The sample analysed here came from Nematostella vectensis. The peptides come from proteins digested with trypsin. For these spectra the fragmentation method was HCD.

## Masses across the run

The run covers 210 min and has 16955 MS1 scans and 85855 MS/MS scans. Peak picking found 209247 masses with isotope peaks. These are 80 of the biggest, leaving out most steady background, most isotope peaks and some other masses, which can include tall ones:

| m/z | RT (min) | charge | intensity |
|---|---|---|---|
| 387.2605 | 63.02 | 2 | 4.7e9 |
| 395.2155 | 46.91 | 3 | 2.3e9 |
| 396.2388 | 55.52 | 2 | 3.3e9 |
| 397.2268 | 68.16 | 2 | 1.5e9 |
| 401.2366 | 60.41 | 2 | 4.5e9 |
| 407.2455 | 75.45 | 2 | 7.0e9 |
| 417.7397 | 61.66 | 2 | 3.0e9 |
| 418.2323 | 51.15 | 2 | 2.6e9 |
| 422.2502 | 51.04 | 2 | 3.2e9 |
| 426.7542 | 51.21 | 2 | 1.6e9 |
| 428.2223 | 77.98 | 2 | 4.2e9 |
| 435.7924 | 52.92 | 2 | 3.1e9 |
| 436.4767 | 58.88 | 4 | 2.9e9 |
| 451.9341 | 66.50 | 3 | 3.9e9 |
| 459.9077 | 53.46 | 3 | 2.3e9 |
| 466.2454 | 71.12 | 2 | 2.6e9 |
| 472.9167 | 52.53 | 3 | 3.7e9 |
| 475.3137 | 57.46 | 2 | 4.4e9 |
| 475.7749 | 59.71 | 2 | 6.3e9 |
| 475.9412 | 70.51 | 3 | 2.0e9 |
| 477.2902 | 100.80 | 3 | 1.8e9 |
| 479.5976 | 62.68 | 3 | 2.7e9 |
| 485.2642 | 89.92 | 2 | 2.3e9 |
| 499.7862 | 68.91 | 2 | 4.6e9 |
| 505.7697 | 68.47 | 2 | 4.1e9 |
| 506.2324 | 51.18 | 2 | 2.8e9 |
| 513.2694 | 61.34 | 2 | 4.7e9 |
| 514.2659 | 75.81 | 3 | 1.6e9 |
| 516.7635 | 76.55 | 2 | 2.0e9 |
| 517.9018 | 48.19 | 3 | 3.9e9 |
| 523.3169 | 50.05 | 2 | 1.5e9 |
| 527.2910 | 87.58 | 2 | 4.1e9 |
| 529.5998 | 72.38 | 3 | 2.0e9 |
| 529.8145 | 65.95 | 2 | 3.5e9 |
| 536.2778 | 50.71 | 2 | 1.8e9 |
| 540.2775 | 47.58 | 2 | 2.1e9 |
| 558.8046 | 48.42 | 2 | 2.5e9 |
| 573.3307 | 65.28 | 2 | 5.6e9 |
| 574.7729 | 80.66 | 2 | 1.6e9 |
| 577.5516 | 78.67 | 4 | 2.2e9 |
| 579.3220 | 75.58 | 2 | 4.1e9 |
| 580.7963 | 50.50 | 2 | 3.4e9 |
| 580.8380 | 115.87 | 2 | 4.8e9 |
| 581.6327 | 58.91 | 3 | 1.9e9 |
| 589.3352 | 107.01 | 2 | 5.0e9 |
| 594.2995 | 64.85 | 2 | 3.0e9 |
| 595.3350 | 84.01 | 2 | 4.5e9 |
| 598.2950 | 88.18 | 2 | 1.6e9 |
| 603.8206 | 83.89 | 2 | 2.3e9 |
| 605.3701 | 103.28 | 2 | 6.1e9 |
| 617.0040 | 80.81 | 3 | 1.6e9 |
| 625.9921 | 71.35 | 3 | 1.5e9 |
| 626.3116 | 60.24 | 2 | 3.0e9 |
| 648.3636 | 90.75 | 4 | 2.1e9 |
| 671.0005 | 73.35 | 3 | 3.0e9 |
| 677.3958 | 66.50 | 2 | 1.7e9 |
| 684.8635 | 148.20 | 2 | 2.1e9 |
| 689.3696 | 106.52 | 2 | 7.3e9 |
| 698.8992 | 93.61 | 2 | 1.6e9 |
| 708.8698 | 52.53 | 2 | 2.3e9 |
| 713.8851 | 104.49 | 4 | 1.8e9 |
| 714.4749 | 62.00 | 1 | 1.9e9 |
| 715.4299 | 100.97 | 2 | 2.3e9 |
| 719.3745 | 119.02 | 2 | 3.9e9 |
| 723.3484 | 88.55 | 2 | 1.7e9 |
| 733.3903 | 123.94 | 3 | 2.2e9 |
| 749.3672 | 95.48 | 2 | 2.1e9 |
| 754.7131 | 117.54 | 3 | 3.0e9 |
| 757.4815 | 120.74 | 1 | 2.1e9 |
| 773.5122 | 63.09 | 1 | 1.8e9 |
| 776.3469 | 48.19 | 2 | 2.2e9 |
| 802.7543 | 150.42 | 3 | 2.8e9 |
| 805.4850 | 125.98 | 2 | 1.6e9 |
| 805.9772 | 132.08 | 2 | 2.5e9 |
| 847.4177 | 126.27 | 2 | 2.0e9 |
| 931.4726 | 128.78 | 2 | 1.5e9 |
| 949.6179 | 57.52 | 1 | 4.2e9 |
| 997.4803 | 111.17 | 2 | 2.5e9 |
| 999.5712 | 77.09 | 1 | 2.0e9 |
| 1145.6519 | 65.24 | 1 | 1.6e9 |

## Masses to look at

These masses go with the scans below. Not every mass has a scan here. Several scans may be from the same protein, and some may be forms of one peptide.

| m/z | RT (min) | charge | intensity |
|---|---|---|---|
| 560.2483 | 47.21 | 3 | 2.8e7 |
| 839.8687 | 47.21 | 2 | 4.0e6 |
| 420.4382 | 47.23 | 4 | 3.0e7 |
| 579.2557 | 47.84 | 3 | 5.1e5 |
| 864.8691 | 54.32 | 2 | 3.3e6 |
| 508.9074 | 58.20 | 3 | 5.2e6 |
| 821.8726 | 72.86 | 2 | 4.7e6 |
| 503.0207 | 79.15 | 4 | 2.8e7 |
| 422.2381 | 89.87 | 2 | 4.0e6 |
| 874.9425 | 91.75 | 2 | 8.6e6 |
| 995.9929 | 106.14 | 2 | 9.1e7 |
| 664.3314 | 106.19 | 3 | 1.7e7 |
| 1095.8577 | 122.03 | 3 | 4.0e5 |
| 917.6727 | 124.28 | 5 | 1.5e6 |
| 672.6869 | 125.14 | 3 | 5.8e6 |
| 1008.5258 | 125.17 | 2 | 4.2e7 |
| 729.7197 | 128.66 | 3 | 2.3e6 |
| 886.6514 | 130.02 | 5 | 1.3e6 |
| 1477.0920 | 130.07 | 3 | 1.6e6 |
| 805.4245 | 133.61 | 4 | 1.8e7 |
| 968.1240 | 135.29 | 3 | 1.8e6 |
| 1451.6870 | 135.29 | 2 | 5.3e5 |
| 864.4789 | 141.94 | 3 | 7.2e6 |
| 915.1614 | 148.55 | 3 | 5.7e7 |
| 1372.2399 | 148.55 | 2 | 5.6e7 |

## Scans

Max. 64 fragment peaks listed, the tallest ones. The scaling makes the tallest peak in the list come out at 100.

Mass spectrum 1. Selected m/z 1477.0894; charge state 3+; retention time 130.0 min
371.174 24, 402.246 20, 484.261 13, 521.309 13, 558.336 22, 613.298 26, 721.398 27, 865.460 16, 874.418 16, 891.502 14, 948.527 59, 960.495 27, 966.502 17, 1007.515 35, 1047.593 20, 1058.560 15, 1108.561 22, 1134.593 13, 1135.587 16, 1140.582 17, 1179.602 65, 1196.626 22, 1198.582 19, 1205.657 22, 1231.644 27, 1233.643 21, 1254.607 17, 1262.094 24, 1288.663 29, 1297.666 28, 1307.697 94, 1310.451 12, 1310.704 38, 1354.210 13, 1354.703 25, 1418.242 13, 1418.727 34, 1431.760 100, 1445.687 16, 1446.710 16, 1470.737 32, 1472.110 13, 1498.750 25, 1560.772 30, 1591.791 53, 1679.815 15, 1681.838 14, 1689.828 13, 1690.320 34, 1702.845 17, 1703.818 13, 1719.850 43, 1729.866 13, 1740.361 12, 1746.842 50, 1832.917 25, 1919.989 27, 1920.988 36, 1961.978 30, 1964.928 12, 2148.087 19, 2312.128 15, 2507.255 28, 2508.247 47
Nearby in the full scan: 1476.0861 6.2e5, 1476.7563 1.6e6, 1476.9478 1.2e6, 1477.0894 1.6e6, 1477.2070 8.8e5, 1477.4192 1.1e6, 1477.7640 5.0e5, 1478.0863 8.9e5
Call: RVLYAC[Carbamidomethyl]MLTAKPC[Carbamidomethyl]LLEPVYSVEIQC[Carbamidomethyl]PESAVGGIYGVLNR picked at isotope +3 65%; or RVLYAC[Carbamidomethyl]MLTAKPC[Carbamidomethyl]LLEPVYSVEIQ[Deamidated]C[Carbamidomethyl]PESAVGGIYGVLNR picked at isotope +2 35%
Source protein: Tr-type G domain-containing protein (NEMVEDRAFT_v1g162182, A7RSB9)
Fragment matches for the first candidate:
m/z 1431.760: y14
m/z 1307.697: b11
m/z 1179.602: b10
m/z 948.527: y9
m/z 1591.791: y15
m/z 2508.247: y23 isotope
m/z 1719.850: y16
m/z 1920.988: b16 isotope
m/z 1007.515: b8
m/z 1690.320: b29(2+)
m/z 1961.978: y18
m/z 1288.663: b22-H2O(2+)
m/z 2507.255: y23
m/z 1297.666: b22(2+)
m/z 960.495: b16(2+)
m/z 1919.989: b16
m/z 721.398: y6
m/z 613.298: int(PC[Carbamidomethyl]LLE)
m/z 1832.917: y17
m/z 1354.703: b23(2+) isotope
m/z 371.174: int(PC[Carbamidomethyl]L)
m/z 558.336: y5
m/z 1108.561: b9
m/z 1205.657: y12
m/z 1047.593: y10
m/z 402.246: y3
m/z 2148.087: y20
m/z 1058.560: b18(2+)
m/z 891.502: y8
m/z 1354.210: b23(2+)
m/z 1418.242: b24(2+)
m/z 484.261: int(PC[Carbamidomethyl]LL)

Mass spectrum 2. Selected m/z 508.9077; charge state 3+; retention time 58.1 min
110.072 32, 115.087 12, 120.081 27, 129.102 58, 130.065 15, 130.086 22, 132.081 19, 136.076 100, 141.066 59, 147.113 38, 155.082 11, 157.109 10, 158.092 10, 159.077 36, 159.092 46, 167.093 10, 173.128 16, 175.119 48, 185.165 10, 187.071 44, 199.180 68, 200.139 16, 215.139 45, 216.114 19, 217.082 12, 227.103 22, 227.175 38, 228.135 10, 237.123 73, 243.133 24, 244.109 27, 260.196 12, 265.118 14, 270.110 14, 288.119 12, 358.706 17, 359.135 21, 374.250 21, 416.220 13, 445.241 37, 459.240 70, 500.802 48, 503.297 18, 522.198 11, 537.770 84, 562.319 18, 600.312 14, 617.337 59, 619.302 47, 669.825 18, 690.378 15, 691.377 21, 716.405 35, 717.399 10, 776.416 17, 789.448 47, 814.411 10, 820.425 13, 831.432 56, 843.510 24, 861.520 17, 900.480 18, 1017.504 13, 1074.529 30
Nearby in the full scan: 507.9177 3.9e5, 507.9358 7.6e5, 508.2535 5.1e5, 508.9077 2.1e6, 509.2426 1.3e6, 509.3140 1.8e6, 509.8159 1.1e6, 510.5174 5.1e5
Call: ADTYGWDVNEARK 99%
Source protein: Tr-type G domain-containing protein (NEMVEDRAFT_v1g162182, A7RSB9)
Fragment matches:
m/z 136.076: imm Y
m/z 537.770: y9(2+)
m/z 237.123: int(TY-CO)
m/z 617.337: y5
m/z 129.102: y1-H2O
m/z 831.432: y7
m/z 619.302: y10(2+)
m/z 159.092: imm W
m/z 187.071: b2
m/z 147.113: y1
m/z 159.077: a2
m/z 716.405: y6
m/z 1074.529: y9
m/z 244.109: int(GW)
m/z 130.086: y1-NH3
m/z 374.250: y3
m/z 359.135: int(GWD)
m/z 216.114: int(GW-CO)
m/z 669.825: y11(2+)
m/z 503.297: y4
m/z 358.706: y6(2+)
m/z 600.312: y5-NH3
m/z 270.110: b3-H2O
m/z 265.118: int(TY)
m/z 416.220: y7(2+)
m/z 1017.504: y8
m/z 288.119: b3
m/z 217.082: int(DT)
m/z 522.198: int(YGWD)
m/z 814.411: y7-NH3

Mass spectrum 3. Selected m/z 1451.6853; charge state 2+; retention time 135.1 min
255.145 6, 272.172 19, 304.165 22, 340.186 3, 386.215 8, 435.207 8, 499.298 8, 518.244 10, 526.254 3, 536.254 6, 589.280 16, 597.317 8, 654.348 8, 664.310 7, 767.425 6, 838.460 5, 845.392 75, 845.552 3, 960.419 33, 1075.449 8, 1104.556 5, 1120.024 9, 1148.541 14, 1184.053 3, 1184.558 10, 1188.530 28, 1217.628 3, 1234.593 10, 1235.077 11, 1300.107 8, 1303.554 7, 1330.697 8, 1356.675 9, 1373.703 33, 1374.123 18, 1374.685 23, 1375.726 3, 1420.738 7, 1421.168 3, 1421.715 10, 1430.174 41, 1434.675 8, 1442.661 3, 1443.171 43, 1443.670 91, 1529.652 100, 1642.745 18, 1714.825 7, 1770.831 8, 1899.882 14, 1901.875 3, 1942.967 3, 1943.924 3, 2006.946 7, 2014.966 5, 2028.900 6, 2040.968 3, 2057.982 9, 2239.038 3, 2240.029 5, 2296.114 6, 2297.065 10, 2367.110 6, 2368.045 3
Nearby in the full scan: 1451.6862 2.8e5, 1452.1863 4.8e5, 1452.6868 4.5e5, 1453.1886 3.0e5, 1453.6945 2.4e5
Call: [Carbamyl]-LFMTAGPLEEKLPEDIDDGC[Carbamidomethyl]EINPR 70%; or none of these 30%
Source protein: Tr-type G domain-containing protein (NEMVEDRAFT_v1g162182, A7RSB9), if the peptide is right
Fragment matches:
m/z 1529.652: y13
m/z 1443.670: parent-NH3(2+) isotope
m/z 845.392: y7
m/z 1443.171: parent-NH3(2+)
m/z 960.419: y8
m/z 1373.703: b12
m/z 1188.530: y10
m/z 304.165: b2
m/z 272.172: y2
m/z 1642.745: y14
m/z 589.280: b5-H2O
m/z 1148.541: y20(2+)
m/z 1899.882: y16
m/z 518.244: b4-H2O
m/z 1234.593: y22(2+)
m/z 1356.675: b12-NH3
m/z 2057.982: b18
m/z 1120.024: y19(2+)
m/z 386.215: y3
m/z 1300.107: y23(2+)
m/z 1770.831: y15
m/z 1075.449: y9
m/z 435.207: b3
m/z 499.298: y4
m/z 1714.825: b15
m/z 664.310: b6
m/z 1303.554: y11
m/z 536.254: b4
m/z 2028.900: y17
m/z 2367.110: y21
m/z 255.145: y2-NH3
m/z 2296.114: y20
m/z 2240.029: y19 isotope
m/z 2239.038: y19
m/z 1184.053: y21(2+)
m/z 1942.967: b17
m/z 2040.968: b18-NH3
m/z 1442.661: parent-H2O(2+)
m/z 340.186: int(PLE)

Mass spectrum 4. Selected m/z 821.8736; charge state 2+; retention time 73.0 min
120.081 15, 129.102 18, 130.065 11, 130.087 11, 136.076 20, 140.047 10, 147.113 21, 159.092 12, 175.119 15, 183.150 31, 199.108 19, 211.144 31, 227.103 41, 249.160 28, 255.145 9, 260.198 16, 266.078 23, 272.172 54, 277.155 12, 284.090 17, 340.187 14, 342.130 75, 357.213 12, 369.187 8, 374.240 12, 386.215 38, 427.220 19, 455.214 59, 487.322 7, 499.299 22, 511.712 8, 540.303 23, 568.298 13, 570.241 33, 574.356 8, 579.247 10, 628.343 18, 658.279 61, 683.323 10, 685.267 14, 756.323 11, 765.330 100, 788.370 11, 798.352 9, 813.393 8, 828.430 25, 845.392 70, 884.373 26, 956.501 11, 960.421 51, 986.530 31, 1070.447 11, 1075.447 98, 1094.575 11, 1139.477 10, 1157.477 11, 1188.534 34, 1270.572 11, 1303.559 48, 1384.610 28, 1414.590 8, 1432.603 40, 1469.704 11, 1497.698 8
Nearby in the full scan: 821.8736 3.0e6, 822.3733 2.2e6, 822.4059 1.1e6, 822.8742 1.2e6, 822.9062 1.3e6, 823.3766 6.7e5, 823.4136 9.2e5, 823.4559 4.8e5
Call: LPEDIDDGC[Carbamidomethyl]EINPR 99%
Source protein: Tr-type G domain-containing protein (NEMVEDRAFT_v1g162182, A7RSB9)
Fragment matches:
m/z 765.330: y13(2+)
m/z 1075.447: y9
m/z 342.130: int(PED)
m/z 845.392: y7
m/z 455.214: b4
m/z 272.172: y2
m/z 960.421: y8
m/z 1303.559: y11
m/z 227.103: int(PE)
m/z 1432.603: y12
m/z 386.215: y3
m/z 1188.534: y10
m/z 570.241: int(PEDID)
m/z 183.150: a2
m/z 211.144: b2
m/z 540.303: a5
m/z 499.299: y4
m/z 199.108: int(PE-CO)
m/z 427.220: a4
m/z 628.343: y5
m/z 175.119: y1
m/z 340.187: b3
m/z 685.267: int(PEDIDD)
m/z 568.298: b5
m/z 788.370: y6
m/z 756.323: y13-H2O(2+)
m/z 683.323: b6
m/z 798.352: b7
m/z 255.145: y2-NH3
m/z 1414.590: y12-H2O
m/z 369.187: y3-NH3

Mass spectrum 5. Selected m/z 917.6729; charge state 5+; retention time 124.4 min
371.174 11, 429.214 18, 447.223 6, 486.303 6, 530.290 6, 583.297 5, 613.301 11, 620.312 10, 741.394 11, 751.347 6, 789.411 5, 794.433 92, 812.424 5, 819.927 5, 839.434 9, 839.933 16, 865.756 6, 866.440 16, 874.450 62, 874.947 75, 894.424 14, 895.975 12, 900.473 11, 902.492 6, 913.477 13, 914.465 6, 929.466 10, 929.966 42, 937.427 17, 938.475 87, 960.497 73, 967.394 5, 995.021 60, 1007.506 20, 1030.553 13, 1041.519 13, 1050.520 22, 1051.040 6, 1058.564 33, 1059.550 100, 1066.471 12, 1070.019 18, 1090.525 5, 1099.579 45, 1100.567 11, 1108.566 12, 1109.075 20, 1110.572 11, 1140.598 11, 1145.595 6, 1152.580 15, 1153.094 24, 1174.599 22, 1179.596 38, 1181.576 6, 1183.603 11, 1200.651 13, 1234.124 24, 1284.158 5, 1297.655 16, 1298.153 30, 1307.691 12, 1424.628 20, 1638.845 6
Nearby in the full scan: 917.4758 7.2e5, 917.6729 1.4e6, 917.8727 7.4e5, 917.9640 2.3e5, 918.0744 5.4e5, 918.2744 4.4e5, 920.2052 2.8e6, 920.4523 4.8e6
Call: RVLYAC[Carbamidomethyl]MLTAKPC[Carbamidomethyl]LLEPVYSVEIQC[Carbamidomethyl]PESAVGGIYGVLNRR picked at isotope +2 90%
Source protein: Tr-type G domain-containing protein (NEMVEDRAFT_v1g162182, A7RSB9)
Fragment matches:
m/z 1059.550: y19(2+)
m/z 794.433: y15(2+)
m/z 938.475: y17(2+)
m/z 874.947: y16(2+) isotope
m/z 960.497: b16(2+)
m/z 874.450: y16(2+)
m/z 995.021: y18(2+)
m/z 929.966: y17-NH3(2+)
m/z 1179.596: b10
m/z 1058.564: b18(2+)
m/z 1298.153: b22(2+) isotope
m/z 1234.124: y22(2+)
m/z 1050.520: y19-H2O(2+)
m/z 1174.599: b20-H2O(2+)
m/z 1109.075: y20(2+)
m/z 1007.506: b8
m/z 839.933: b14(2+) isotope
m/z 866.440: a7
m/z 1297.655: b22(2+)
m/z 1152.580: y21(2+)
m/z 894.424: b7
m/z 1307.691: b11
m/z 1108.566: b9
m/z 895.975: b15(2+)
m/z 613.301: int(PC[Carbamidomethyl]LLE)
m/z 371.174: int(PC[Carbamidomethyl]L)
m/z 1183.603: b20(2+)
m/z 1100.567: y20-NH3(2+)
m/z 929.466: y17-H2O(2+)
m/z 839.434: b14(2+)
m/z 447.223: int(PVYS)
m/z 1051.040: y19-NH3(2+)
m/z 789.411: b20(3+)
m/z 583.297: y16(3+)

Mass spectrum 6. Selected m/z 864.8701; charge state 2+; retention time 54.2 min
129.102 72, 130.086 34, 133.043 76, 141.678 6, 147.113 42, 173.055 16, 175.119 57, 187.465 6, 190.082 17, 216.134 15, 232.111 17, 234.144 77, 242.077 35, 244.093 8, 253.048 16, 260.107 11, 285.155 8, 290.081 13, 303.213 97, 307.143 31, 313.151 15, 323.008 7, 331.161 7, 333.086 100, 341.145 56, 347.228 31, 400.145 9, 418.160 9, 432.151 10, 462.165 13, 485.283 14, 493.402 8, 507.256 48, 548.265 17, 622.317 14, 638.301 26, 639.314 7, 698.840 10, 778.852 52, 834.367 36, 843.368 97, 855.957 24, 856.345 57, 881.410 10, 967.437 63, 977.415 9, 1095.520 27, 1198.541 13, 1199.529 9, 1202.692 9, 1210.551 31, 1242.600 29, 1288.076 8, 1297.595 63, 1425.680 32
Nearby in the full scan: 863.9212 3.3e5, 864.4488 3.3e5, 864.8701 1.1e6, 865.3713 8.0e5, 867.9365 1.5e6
Call: [Carbamyl]-EC[Carbamidomethyl]VSDKSNQMC[Carbamidomethyl]LSK 90%
Source protein: Tr-type G domain-containing protein (NEMVEDRAFT_v1g162182, A7RSB9)
Fragment matches:
m/z 333.086: b2
m/z 234.144: y2
m/z 133.043: imm C(cam)
m/z 129.102: y1-H2O
m/z 1297.595: y11
m/z 967.437: y8
m/z 856.345: parent-NH3(2+)
m/z 778.852: y13(2+)
m/z 507.256: y4
m/z 147.113: y1
m/z 130.086: y1-NH3
m/z 1210.551: y10
m/z 347.228: y3
m/z 1095.520: y9
m/z 638.301: y5
m/z 232.111: int(C[Carbamidomethyl]V-CO)
m/z 548.265: y9(2+)
m/z 173.055: b1
m/z 313.151: int(SDK-H2O)
m/z 216.134: y2-H2O
m/z 462.165: int(C[Carbamidomethyl]VSD)
m/z 260.107: int(C[Carbamidomethyl]V)
m/z 698.840: y12(2+)
m/z 432.151: b3
m/z 331.161: int(SDK)

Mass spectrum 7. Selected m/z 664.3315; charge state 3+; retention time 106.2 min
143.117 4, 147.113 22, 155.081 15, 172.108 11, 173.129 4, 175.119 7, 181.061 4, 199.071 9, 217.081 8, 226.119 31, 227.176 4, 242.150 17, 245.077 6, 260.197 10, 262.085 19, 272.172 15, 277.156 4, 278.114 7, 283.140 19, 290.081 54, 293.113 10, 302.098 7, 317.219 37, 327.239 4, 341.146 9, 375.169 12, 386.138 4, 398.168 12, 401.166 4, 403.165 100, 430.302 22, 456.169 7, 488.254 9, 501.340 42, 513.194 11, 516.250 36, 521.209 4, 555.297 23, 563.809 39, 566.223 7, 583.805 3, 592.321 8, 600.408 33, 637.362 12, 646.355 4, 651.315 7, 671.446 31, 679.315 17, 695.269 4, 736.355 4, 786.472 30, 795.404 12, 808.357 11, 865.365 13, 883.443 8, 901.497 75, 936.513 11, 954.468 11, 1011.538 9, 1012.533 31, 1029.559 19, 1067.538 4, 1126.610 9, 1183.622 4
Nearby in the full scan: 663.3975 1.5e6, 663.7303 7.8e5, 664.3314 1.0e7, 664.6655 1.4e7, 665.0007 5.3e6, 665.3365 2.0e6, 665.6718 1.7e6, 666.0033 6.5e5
Call: C[Carbamidomethyl]ELLYEGPQDDAVALGIK 99%
Source protein: Tr-type G domain-containing protein (NEMVEDRAFT_v1g162182, A7RSB9)
Fragment matches:
m/z 403.165: b3
m/z 901.497: y9
m/z 290.081: b2
m/z 501.340: y5
m/z 563.809: y11(2+)
m/z 317.219: y3
m/z 516.250: b4
m/z 600.408: y6
m/z 226.119: int(PQ)
m/z 1012.533: y10-NH3
m/z 671.446: y7
m/z 786.472: y8
m/z 555.297: y11-NH3(2+)
m/z 430.302: y4
m/z 147.113: y1
m/z 262.085: a2
m/z 1029.559: y10
m/z 283.140: int(GPQ)
m/z 242.150: int(AVA)
m/z 679.315: b5
m/z 155.081: int(GP)
m/z 398.168: int(GPQD)
m/z 375.169: a3
m/z 808.357: b6
m/z 293.113: int(YE)
m/z 260.197: y2
m/z 341.146: int(PQD)
m/z 1126.610: y11
m/z 488.254: a4
m/z 1011.538: y10-H2O
m/z 592.321: y12(2+)
m/z 651.315: a5
m/z 456.169: int(PQDD)
m/z 302.098: int(DDA)
m/z 1183.622: y12
m/z 277.156: int(LY)
m/z 227.176: int(LL)
m/z 401.166: int(DDAV)
m/z 583.805: y12-NH3(2+)

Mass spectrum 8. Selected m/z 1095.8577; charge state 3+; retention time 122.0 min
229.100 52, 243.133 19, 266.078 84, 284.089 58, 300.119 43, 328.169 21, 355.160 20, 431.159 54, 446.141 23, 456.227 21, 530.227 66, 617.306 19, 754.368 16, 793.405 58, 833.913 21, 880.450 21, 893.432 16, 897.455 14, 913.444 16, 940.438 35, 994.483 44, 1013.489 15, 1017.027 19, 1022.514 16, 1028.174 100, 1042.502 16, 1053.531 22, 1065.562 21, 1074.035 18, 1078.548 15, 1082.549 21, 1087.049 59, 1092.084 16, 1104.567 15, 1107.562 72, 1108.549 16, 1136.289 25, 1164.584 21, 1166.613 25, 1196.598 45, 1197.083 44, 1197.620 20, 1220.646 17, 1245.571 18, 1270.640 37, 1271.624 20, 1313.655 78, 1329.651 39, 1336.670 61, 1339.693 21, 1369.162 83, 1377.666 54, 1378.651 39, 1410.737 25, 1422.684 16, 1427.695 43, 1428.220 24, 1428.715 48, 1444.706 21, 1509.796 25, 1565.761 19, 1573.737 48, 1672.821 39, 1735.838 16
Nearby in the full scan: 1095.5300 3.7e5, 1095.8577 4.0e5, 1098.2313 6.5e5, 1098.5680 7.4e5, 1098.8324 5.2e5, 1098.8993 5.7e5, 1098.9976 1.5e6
Call: SDPMVQSFTEESGEHIVAGAGELHLEIC[Carbamidomethyl]LK picked at isotope +2 85%; or none of these 15%
Source protein: Tr-type G domain-containing protein (NEMVEDRAFT_v1g162182, A7RSB9)
Fragment matches:
m/z 1369.162: y25-NH3(2+)
m/z 1313.655: y24(2+)
m/z 530.227: b5
m/z 431.159: b4
m/z 1377.666: y25(2+)
m/z 1196.598: y22(2+)
m/z 300.119: b3
m/z 1509.796: y14
m/z 1410.737: y13
m/z 456.227: int(PMVQ)
m/z 1339.693: y12
m/z 328.169: int(PMV)
m/z 1017.027: y19(2+)

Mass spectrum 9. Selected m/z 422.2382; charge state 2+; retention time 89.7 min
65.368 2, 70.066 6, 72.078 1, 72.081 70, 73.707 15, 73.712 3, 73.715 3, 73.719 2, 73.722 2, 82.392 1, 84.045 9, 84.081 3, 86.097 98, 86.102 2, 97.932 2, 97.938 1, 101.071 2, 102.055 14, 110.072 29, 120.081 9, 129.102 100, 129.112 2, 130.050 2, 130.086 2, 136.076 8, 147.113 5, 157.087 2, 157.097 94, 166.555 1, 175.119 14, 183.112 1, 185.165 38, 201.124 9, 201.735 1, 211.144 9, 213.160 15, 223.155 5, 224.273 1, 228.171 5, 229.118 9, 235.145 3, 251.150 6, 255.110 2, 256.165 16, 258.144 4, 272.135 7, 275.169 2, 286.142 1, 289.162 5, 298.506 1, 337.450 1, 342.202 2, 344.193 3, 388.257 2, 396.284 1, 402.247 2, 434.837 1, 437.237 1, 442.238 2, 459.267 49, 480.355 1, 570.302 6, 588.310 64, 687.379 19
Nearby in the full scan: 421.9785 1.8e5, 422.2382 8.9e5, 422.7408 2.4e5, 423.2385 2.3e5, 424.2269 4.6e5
Call: [Carbamyl]-LVEGLNR 85%; or none of these 15%
Source protein: Tr-type G domain-containing protein (NEMVEDRAFT_v1g162182, A7RSB9)
Fragment matches:
m/z 129.102: a1
m/z 86.097: imm L/I
m/z 157.097: b1
m/z 72.081: imm V
m/z 588.310: y5
m/z 459.267: y4
m/z 687.379: y6
m/z 256.165: b2
m/z 175.119: y1
m/z 102.055: imm E
m/z 201.124: int(VE-CO)
m/z 84.045: imm E-H2O
m/z 229.118: int(VE)
m/z 272.135: y2-NH3
m/z 570.302: y5-H2O
m/z 228.171: a2
m/z 289.162: y2
m/z 344.193: y6(2+)
m/z 129.112: imm R
m/z 402.247: y3
m/z 286.142: y5-NH3(2+)

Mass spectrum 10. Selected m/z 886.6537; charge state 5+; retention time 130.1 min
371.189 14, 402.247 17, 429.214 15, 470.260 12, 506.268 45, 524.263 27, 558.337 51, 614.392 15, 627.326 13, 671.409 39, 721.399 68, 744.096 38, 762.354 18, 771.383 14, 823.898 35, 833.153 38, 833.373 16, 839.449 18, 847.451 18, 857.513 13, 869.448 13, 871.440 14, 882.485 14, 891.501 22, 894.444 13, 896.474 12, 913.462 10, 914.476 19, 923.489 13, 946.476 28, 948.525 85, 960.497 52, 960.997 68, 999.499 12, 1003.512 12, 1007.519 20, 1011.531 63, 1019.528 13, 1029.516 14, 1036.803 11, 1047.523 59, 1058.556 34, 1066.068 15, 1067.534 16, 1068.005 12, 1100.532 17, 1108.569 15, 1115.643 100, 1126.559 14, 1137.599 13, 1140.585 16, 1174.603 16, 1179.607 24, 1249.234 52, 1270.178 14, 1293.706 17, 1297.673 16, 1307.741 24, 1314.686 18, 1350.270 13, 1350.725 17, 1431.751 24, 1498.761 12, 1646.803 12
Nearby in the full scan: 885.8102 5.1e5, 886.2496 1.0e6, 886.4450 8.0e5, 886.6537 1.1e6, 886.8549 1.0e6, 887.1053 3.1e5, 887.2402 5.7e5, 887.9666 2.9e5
Call: RVLYAC[Carbamidomethyl]MLTAKPC[Carbamidomethyl]LLEPVYSVEIQC[Carbamidomethyl]PESAVGGIYGVLNR picked at isotope +3 70%; or RVLYAC[Carbamidomethyl]MLTAKPC[Carbamidomethyl]LLEPVYSVEIQ[Deamidated]C[Carbamidomethyl]PESAVGGIYGVLNR picked at isotope +2 20%
Source protein: Tr-type G domain-containing protein (NEMVEDRAFT_v1g162182, A7RSB9)
Fragment matches for the first candidate:
m/z 948.525: y9
m/z 960.997: b16(2+) isotope
m/z 721.399: y6
m/z 960.497: b16(2+)
m/z 558.337: y5
m/z 1058.556: b18(2+)
m/z 1179.607: b10
m/z 1431.751: y14
m/z 891.501: y8
m/z 1007.519: b8
m/z 839.449: b14(2+)
m/z 402.247: y3
m/z 1140.585: y31(3+)
m/z 1297.673: b22(2+)
m/z 1174.603: b20-H2O(2+)
m/z 1108.569: b9
m/z 894.444: b7
m/z 470.260: int(VEIQ)

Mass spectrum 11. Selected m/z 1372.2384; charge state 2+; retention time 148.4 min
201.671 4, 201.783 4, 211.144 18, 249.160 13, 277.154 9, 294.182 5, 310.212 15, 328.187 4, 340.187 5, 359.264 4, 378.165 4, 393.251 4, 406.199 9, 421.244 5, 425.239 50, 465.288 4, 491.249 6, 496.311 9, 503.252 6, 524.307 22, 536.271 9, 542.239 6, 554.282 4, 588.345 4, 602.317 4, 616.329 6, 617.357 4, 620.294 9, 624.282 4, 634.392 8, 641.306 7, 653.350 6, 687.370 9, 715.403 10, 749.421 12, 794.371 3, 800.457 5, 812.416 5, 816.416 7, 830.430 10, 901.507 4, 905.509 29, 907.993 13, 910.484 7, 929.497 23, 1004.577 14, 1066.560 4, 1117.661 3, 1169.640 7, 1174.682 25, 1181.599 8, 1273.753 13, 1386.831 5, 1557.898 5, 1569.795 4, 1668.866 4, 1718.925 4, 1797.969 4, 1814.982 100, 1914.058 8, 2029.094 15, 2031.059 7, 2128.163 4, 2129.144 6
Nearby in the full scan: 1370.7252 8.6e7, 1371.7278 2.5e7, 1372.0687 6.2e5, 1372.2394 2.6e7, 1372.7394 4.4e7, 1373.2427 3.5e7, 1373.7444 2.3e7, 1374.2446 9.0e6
Call: YIEPIVDVPC[Carbamidomethyl]GNIVGLVGVDQFLVK 99%
Source protein: Tr-type G domain-containing protein (NEMVEDRAFT_v1g162182, A7RSB9)
Fragment matches:
m/z 1814.982: y17
m/z 425.239: int(PIVD)
m/z 905.509: y8
m/z 1174.682: y11
m/z 929.497: b8
m/z 524.307: int(PIVDV)
m/z 211.144: int(PI)
m/z 2029.094: y19
m/z 310.212: int(PIV)
m/z 1004.577: y9
m/z 1273.753: y12
m/z 249.160: a2
m/z 907.993: y17(2+)
m/z 749.421: y6
m/z 715.403: b6
m/z 830.430: b7
m/z 277.154: b2
m/z 406.199: b3
m/z 1914.058: y18
m/z 634.392: y5
m/z 641.306: int(PC[Carbamidomethyl]GNIV)
m/z 1169.640: y22(2+)
m/z 616.329: b5
m/z 503.252: b4
m/z 542.239: int(PC[Carbamidomethyl]GNI)
m/z 812.416: b7-H2O
m/z 1557.898: y15
m/z 1386.831: y13
m/z 340.187: int(IEP)
m/z 2128.163: y20
m/z 1569.795: b14
m/z 1797.969: y17-NH3
m/z 901.507: a8
m/z 359.264: y3
m/z 328.187: int(IVD)
m/z 1117.661: y10

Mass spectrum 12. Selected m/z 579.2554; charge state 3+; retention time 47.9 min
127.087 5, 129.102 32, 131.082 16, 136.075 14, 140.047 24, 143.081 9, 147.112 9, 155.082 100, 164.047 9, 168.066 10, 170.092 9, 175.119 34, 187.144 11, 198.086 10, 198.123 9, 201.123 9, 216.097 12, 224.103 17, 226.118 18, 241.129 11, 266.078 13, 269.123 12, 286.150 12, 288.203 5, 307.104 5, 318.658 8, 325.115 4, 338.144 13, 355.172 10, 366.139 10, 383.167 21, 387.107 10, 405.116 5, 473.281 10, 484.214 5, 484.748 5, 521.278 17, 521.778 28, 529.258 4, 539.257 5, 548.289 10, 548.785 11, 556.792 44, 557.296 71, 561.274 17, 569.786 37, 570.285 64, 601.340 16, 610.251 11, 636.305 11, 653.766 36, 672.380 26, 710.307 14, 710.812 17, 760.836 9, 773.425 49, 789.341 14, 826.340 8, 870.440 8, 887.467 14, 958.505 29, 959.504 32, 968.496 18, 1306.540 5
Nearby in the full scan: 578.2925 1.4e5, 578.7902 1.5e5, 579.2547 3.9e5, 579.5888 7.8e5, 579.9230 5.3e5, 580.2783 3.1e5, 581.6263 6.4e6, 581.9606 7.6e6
Call: [Carbamidomethyl]-TGTISTYEHC[Carbamidomethyl]HNMK 35%; or none of these 65%
Source protein: Tr-type G domain-containing protein (NEMVEDRAFT_v1g162182, A7RSB9), if the peptide is right
Fragment matches:
m/z 653.766: y10(2+)
m/z 129.102: y1-H2O
m/z 710.812: y11(2+) isotope
m/z 131.082: a1
m/z 710.307: y11(2+)
m/z 136.075: imm Y
m/z 789.341: y13(2+)
m/z 216.097: b2
m/z 610.251: y9(2+)
m/z 198.086: b2-H2O
m/z 147.112: y1
m/z 760.836: y12(2+)
m/z 826.340: y6
m/z 1306.540: y10
m/z 529.258: y4

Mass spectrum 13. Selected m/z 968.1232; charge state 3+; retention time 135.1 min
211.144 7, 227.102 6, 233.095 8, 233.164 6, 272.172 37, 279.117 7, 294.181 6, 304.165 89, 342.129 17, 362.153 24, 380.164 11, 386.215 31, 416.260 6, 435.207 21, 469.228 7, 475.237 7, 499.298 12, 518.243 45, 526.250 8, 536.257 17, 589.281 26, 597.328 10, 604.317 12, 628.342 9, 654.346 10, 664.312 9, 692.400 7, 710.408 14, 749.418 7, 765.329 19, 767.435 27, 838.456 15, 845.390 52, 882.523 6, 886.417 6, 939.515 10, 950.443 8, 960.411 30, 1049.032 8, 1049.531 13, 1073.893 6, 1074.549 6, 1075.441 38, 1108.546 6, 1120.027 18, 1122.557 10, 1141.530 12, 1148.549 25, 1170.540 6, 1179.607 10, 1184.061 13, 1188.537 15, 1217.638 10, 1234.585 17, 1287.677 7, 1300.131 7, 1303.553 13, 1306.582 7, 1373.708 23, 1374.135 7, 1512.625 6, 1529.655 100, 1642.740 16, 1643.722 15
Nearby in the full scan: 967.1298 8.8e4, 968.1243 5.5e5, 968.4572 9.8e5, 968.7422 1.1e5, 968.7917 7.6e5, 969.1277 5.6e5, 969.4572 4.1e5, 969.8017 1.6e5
Against scan 4, the neutral mass is about 1259.62 Da heavier. Recurring here: scan 4's y4, y5, y7, y8, y9, y10, y11 and y13(2+).
Call: [Carbamyl]-LFMTAGPLEEKLPEDIDDGC[Carbamidomethyl]EINPR 90%
Source protein: Tr-type G domain-containing protein (NEMVEDRAFT_v1g162182, A7RSB9)
Fragment matches:
m/z 1529.655: y13
m/z 304.165: b2
m/z 845.390: y7
m/z 518.243: b4-H2O
m/z 1075.441: y9
m/z 272.172: y2
m/z 386.215: y3
m/z 960.411: y8
m/z 589.281: b5-H2O
m/z 1148.549: y20(2+)
m/z 362.153: int(FMT-H2O)
m/z 1373.708: b12
m/z 435.207: b3
m/z 765.329: y13(2+)
m/z 1120.027: y19(2+)
m/z 342.129: int(PED)
m/z 1234.585: y22(2+)
m/z 536.257: b4
m/z 1642.740: y14
m/z 1188.537: y10
m/z 710.408: int(PLEEKL)
m/z 1184.061: y21(2+)
m/z 1303.553: y11
m/z 499.298: y4
m/z 380.164: int(FMT)
m/z 597.328: int(PLEEK)
m/z 628.342: y5
m/z 664.312: b6
m/z 950.443: y16(2+)
m/z 233.095: int(MT)
m/z 211.144: int(PL)
m/z 279.117: int(FM)
m/z 469.228: int(PLEE)
m/z 1512.625: y13-NH3
m/z 227.102: int(PE)

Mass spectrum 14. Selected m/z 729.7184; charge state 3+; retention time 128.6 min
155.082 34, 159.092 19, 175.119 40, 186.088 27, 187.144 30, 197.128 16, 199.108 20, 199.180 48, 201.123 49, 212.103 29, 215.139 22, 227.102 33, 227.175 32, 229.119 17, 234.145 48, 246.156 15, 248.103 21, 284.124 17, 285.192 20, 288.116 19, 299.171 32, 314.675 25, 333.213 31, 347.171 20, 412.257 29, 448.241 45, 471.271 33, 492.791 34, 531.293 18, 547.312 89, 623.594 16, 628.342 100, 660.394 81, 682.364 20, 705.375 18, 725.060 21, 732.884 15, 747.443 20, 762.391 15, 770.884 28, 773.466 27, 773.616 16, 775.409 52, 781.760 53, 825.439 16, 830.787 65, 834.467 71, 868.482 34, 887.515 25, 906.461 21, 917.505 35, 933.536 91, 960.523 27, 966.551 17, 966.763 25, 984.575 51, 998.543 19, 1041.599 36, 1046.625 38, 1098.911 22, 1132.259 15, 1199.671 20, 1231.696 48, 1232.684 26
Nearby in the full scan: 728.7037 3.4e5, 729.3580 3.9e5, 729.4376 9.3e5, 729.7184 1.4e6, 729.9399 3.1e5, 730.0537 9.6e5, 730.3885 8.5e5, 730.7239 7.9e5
Call: [Carbamyl]-KIWSFGPEGTGPNLLVDVSK 65%; or K[Carbamyl]IWSFGPEGTGPNLLVDVSK 25%
Source protein: Tr-type G domain-containing protein (NEMVEDRAFT_v1g162182, A7RSB9)
Fragment matches for the first candidate:
m/z 547.312: y5
m/z 660.394: y6
m/z 984.575: y9
m/z 234.145: y2
m/z 448.241: y4
m/z 1041.599: y10
m/z 492.791: y9(2+)
m/z 471.271: b3
m/z 333.213: y3
m/z 773.466: y7
m/z 887.515: y8
m/z 1199.671: y12
m/z 285.192: b2
m/z 159.092: imm W
m/z 705.375: b5
m/z 284.124: int(GPE)
m/z 966.551: y9-H2O
m/z 762.391: b6
m/z 732.884: y15-H2O(2+)

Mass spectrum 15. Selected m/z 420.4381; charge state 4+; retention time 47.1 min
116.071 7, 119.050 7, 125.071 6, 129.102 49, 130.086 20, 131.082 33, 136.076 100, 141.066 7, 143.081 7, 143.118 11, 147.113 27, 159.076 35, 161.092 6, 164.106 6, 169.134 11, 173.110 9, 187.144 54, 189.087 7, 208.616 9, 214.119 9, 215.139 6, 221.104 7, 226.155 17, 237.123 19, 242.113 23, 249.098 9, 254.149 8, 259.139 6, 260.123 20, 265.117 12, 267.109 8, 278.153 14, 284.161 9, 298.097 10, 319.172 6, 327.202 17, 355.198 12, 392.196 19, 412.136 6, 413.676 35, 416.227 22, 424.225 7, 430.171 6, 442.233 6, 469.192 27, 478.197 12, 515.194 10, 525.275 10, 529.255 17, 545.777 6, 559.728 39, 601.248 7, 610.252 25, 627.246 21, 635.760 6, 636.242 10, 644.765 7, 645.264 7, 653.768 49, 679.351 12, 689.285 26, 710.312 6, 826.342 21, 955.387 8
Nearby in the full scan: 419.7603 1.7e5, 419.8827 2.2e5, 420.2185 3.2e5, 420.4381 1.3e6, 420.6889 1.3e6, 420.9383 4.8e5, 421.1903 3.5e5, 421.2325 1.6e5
Call: TGTISTYEHC[Carbamidomethyl]HNMK 99%
Source protein: Tr-type G domain-containing protein (NEMVEDRAFT_v1g162182, A7RSB9)
Fragment matches:
m/z 136.076: imm Y
m/z 187.144: int(TI-CO)
m/z 129.102: y1-H2O
m/z 653.768: y10(2+)
m/z 559.728: y8(2+)
m/z 159.076: b2
m/z 413.676: y6(2+)
m/z 131.082: a2
m/z 469.192: y7-H2O(2+)
m/z 147.113: y1
m/z 689.285: y5
m/z 610.252: y9(2+)
m/z 242.113: b3-H2O
m/z 826.342: y6
m/z 260.123: b3
m/z 130.086: y1-NH3
m/z 237.123: int(TY-CO)
m/z 392.196: y3
m/z 529.255: y4
m/z 278.153: y2
m/z 478.197: y7(2+)
m/z 265.117: int(TY)
m/z 355.198: b4-H2O
m/z 298.097: int(HC[Carbamidomethyl])
m/z 249.098: int(EH-H2O)
m/z 267.109: int(EH)
m/z 955.387: y7
m/z 601.248: y9-H2O(2+)
m/z 645.264: y10-H2O(2+) isotope
m/z 189.087: int(ST)
m/z 141.066: b2-H2O
m/z 644.765: y10-H2O(2+)
m/z 161.092: int(ST-CO)
m/z 710.312: y11(2+)
m/z 430.171: int(YEH)
m/z 412.136: int(C[Carbamidomethyl]HN)
m/z 442.233: b5-H2O
m/z 215.139: int(TI)

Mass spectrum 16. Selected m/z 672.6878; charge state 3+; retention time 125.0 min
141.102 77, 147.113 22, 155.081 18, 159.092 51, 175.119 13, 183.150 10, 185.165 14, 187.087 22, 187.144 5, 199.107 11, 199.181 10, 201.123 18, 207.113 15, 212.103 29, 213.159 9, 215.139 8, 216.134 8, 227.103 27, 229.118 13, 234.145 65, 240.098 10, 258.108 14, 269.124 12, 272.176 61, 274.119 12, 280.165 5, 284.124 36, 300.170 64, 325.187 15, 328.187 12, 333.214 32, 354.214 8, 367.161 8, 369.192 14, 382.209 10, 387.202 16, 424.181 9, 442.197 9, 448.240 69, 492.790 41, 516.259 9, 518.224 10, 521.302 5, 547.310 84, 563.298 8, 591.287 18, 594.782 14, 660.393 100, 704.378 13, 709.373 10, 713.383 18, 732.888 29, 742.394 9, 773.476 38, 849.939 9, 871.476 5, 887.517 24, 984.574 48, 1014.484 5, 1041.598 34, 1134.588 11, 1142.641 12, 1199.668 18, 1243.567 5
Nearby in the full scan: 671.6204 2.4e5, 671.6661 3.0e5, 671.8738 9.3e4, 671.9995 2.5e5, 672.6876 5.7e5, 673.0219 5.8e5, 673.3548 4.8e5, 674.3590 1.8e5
Call: IWSFGPEGTGPNLLVDVSK 99%
Source protein: Tr-type G domain-containing protein (NEMVEDRAFT_v1g162182, A7RSB9)
Fragment matches:
m/z 660.393: y6
m/z 547.310: y5
m/z 448.240: y4
m/z 234.145: y2
m/z 300.170: b2
m/z 272.176: a2
m/z 159.092: imm W
m/z 984.574: y9
m/z 492.790: y9(2+)
m/z 773.476: y7
m/z 284.124: int(GPE)
m/z 1041.598: y10
m/z 333.214: y3
m/z 732.888: y15-H2O(2+)
m/z 212.103: int(PN)
m/z 227.103: int(PE)
m/z 887.517: y8
m/z 147.113: y1
m/z 155.081: int(GP)
m/z 591.287: b5
m/z 1199.668: y12
m/z 713.383: y14(2+)
m/z 387.202: b3
m/z 325.187: int(PNL)
m/z 185.165: int(LV-CO)
m/z 369.192: b3-H2O
m/z 704.378: y14-H2O(2+)
m/z 328.187: int(LVD)
m/z 269.124: int(GPN)
m/z 1142.641: y11
m/z 274.119: int(WS)
m/z 199.107: int(PE-CO)
m/z 382.209: int(GPNL)
m/z 516.259: b4-H2O
m/z 213.159: int(LV)
m/z 849.939: y17-H2O(2+)
m/z 563.298: a5
m/z 216.134: y2-H2O
m/z 1243.567: b12
m/z 521.302: y10(2+)

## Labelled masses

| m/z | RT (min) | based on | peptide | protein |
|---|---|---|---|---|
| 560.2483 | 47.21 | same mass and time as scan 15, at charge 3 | TGTISTYEHC[Carbamidomethyl]HNMK | Tr-type G domain-containing protein (A7RSB9) |
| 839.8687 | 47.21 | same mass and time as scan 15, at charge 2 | TGTISTYEHC[Carbamidomethyl]HNMK | Tr-type G domain-containing protein (A7RSB9) |
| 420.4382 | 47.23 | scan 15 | TGTISTYEHC[Carbamidomethyl]HNMK | Tr-type G domain-containing protein (A7RSB9) |
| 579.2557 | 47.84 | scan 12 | [Carbamidomethyl]-TGTISTYEHC[Carbamidomethyl]HNMK (only a guess) | Tr-type G domain-containing protein (A7RSB9), if the peptide is right |
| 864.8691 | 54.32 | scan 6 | [Carbamyl]-EC[Carbamidomethyl]VSDKSNQMC[Carbamidomethyl]LSK | Tr-type G domain-containing protein (A7RSB9) |
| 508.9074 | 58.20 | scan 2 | ADTYGWDVNEARK | Tr-type G domain-containing protein (A7RSB9) |
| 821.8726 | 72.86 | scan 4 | LPEDIDDGC[Carbamidomethyl]EINPR | Tr-type G domain-containing protein (A7RSB9) |
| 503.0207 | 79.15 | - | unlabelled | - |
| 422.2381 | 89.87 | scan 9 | [Carbamyl]-LVEGLNR | Tr-type G domain-containing protein (A7RSB9) |
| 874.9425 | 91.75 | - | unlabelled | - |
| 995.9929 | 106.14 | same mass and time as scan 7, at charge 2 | C[Carbamidomethyl]ELLYEGPQDDAVALGIK | Tr-type G domain-containing protein (A7RSB9) |
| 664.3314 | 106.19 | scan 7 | C[Carbamidomethyl]ELLYEGPQDDAVALGIK | Tr-type G domain-containing protein (A7RSB9) |
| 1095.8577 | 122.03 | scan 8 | SDPMVQSFTEESGEHIVAGAGELHLEIC[Carbamidomethyl]LK picked at isotope +2 | Tr-type G domain-containing protein (A7RSB9) |
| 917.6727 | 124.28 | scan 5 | RVLYAC[Carbamidomethyl]MLTAKPC[Carbamidomethyl]LLEPVYSVEIQC[Carbamidomethyl]PESAVGGIYGVLNRR picked at isotope +2 | Tr-type G domain-containing protein (A7RSB9) |
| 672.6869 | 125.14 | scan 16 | IWSFGPEGTGPNLLVDVSK | Tr-type G domain-containing protein (A7RSB9) |
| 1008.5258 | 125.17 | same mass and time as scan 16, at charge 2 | IWSFGPEGTGPNLLVDVSK | Tr-type G domain-containing protein (A7RSB9) |
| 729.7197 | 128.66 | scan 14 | [Carbamyl]-KIWSFGPEGTGPNLLVDVSK (site uncertain) | Tr-type G domain-containing protein (A7RSB9) |
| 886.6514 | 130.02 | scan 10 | RVLYAC[Carbamidomethyl]MLTAKPC[Carbamidomethyl]LLEPVYSVEIQC[Carbamidomethyl]PESAVGGIYGVLNR picked at isotope +3 (uncertain) | Tr-type G domain-containing protein (A7RSB9) |
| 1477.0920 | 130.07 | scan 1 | RVLYAC[Carbamidomethyl]MLTAKPC[Carbamidomethyl]LLEPVYSVEIQC[Carbamidomethyl]PESAVGGIYGVLNR picked at isotope +3 (uncertain) | Tr-type G domain-containing protein (A7RSB9) |
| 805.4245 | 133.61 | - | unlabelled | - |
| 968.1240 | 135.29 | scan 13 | [Carbamyl]-LFMTAGPLEEKLPEDIDDGC[Carbamidomethyl]EINPR | Tr-type G domain-containing protein (A7RSB9) |
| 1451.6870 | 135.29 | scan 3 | [Carbamyl]-LFMTAGPLEEKLPEDIDDGC[Carbamidomethyl]EINPR (uncertain) | Tr-type G domain-containing protein (A7RSB9), if the peptide is right |
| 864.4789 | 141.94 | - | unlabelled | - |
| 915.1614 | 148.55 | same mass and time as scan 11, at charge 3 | YIEPIVDVPC[Carbamidomethyl]GNIVGLVGVDQFLVK | Tr-type G domain-containing protein (A7RSB9) |
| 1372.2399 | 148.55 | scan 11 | YIEPIVDVPC[Carbamidomethyl]GNIVGLVGVDQFLVK | Tr-type G domain-containing protein (A7RSB9) |

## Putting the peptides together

- Scans 1, 2, 4, 5, 6, 7, 8, 9, 10, 11, 13, 14, 15 and 16: 13 peptides of Tr-type G domain-containing protein (NEMVEDRAFT_v1g162182, A7RSB9). These scans cover residues 341-358, 429-467, 492-498, 502-531, 553-566, 574-598, 609-640 and 700-739 of its 831 residues. Scans 3 and 12 may belong here too.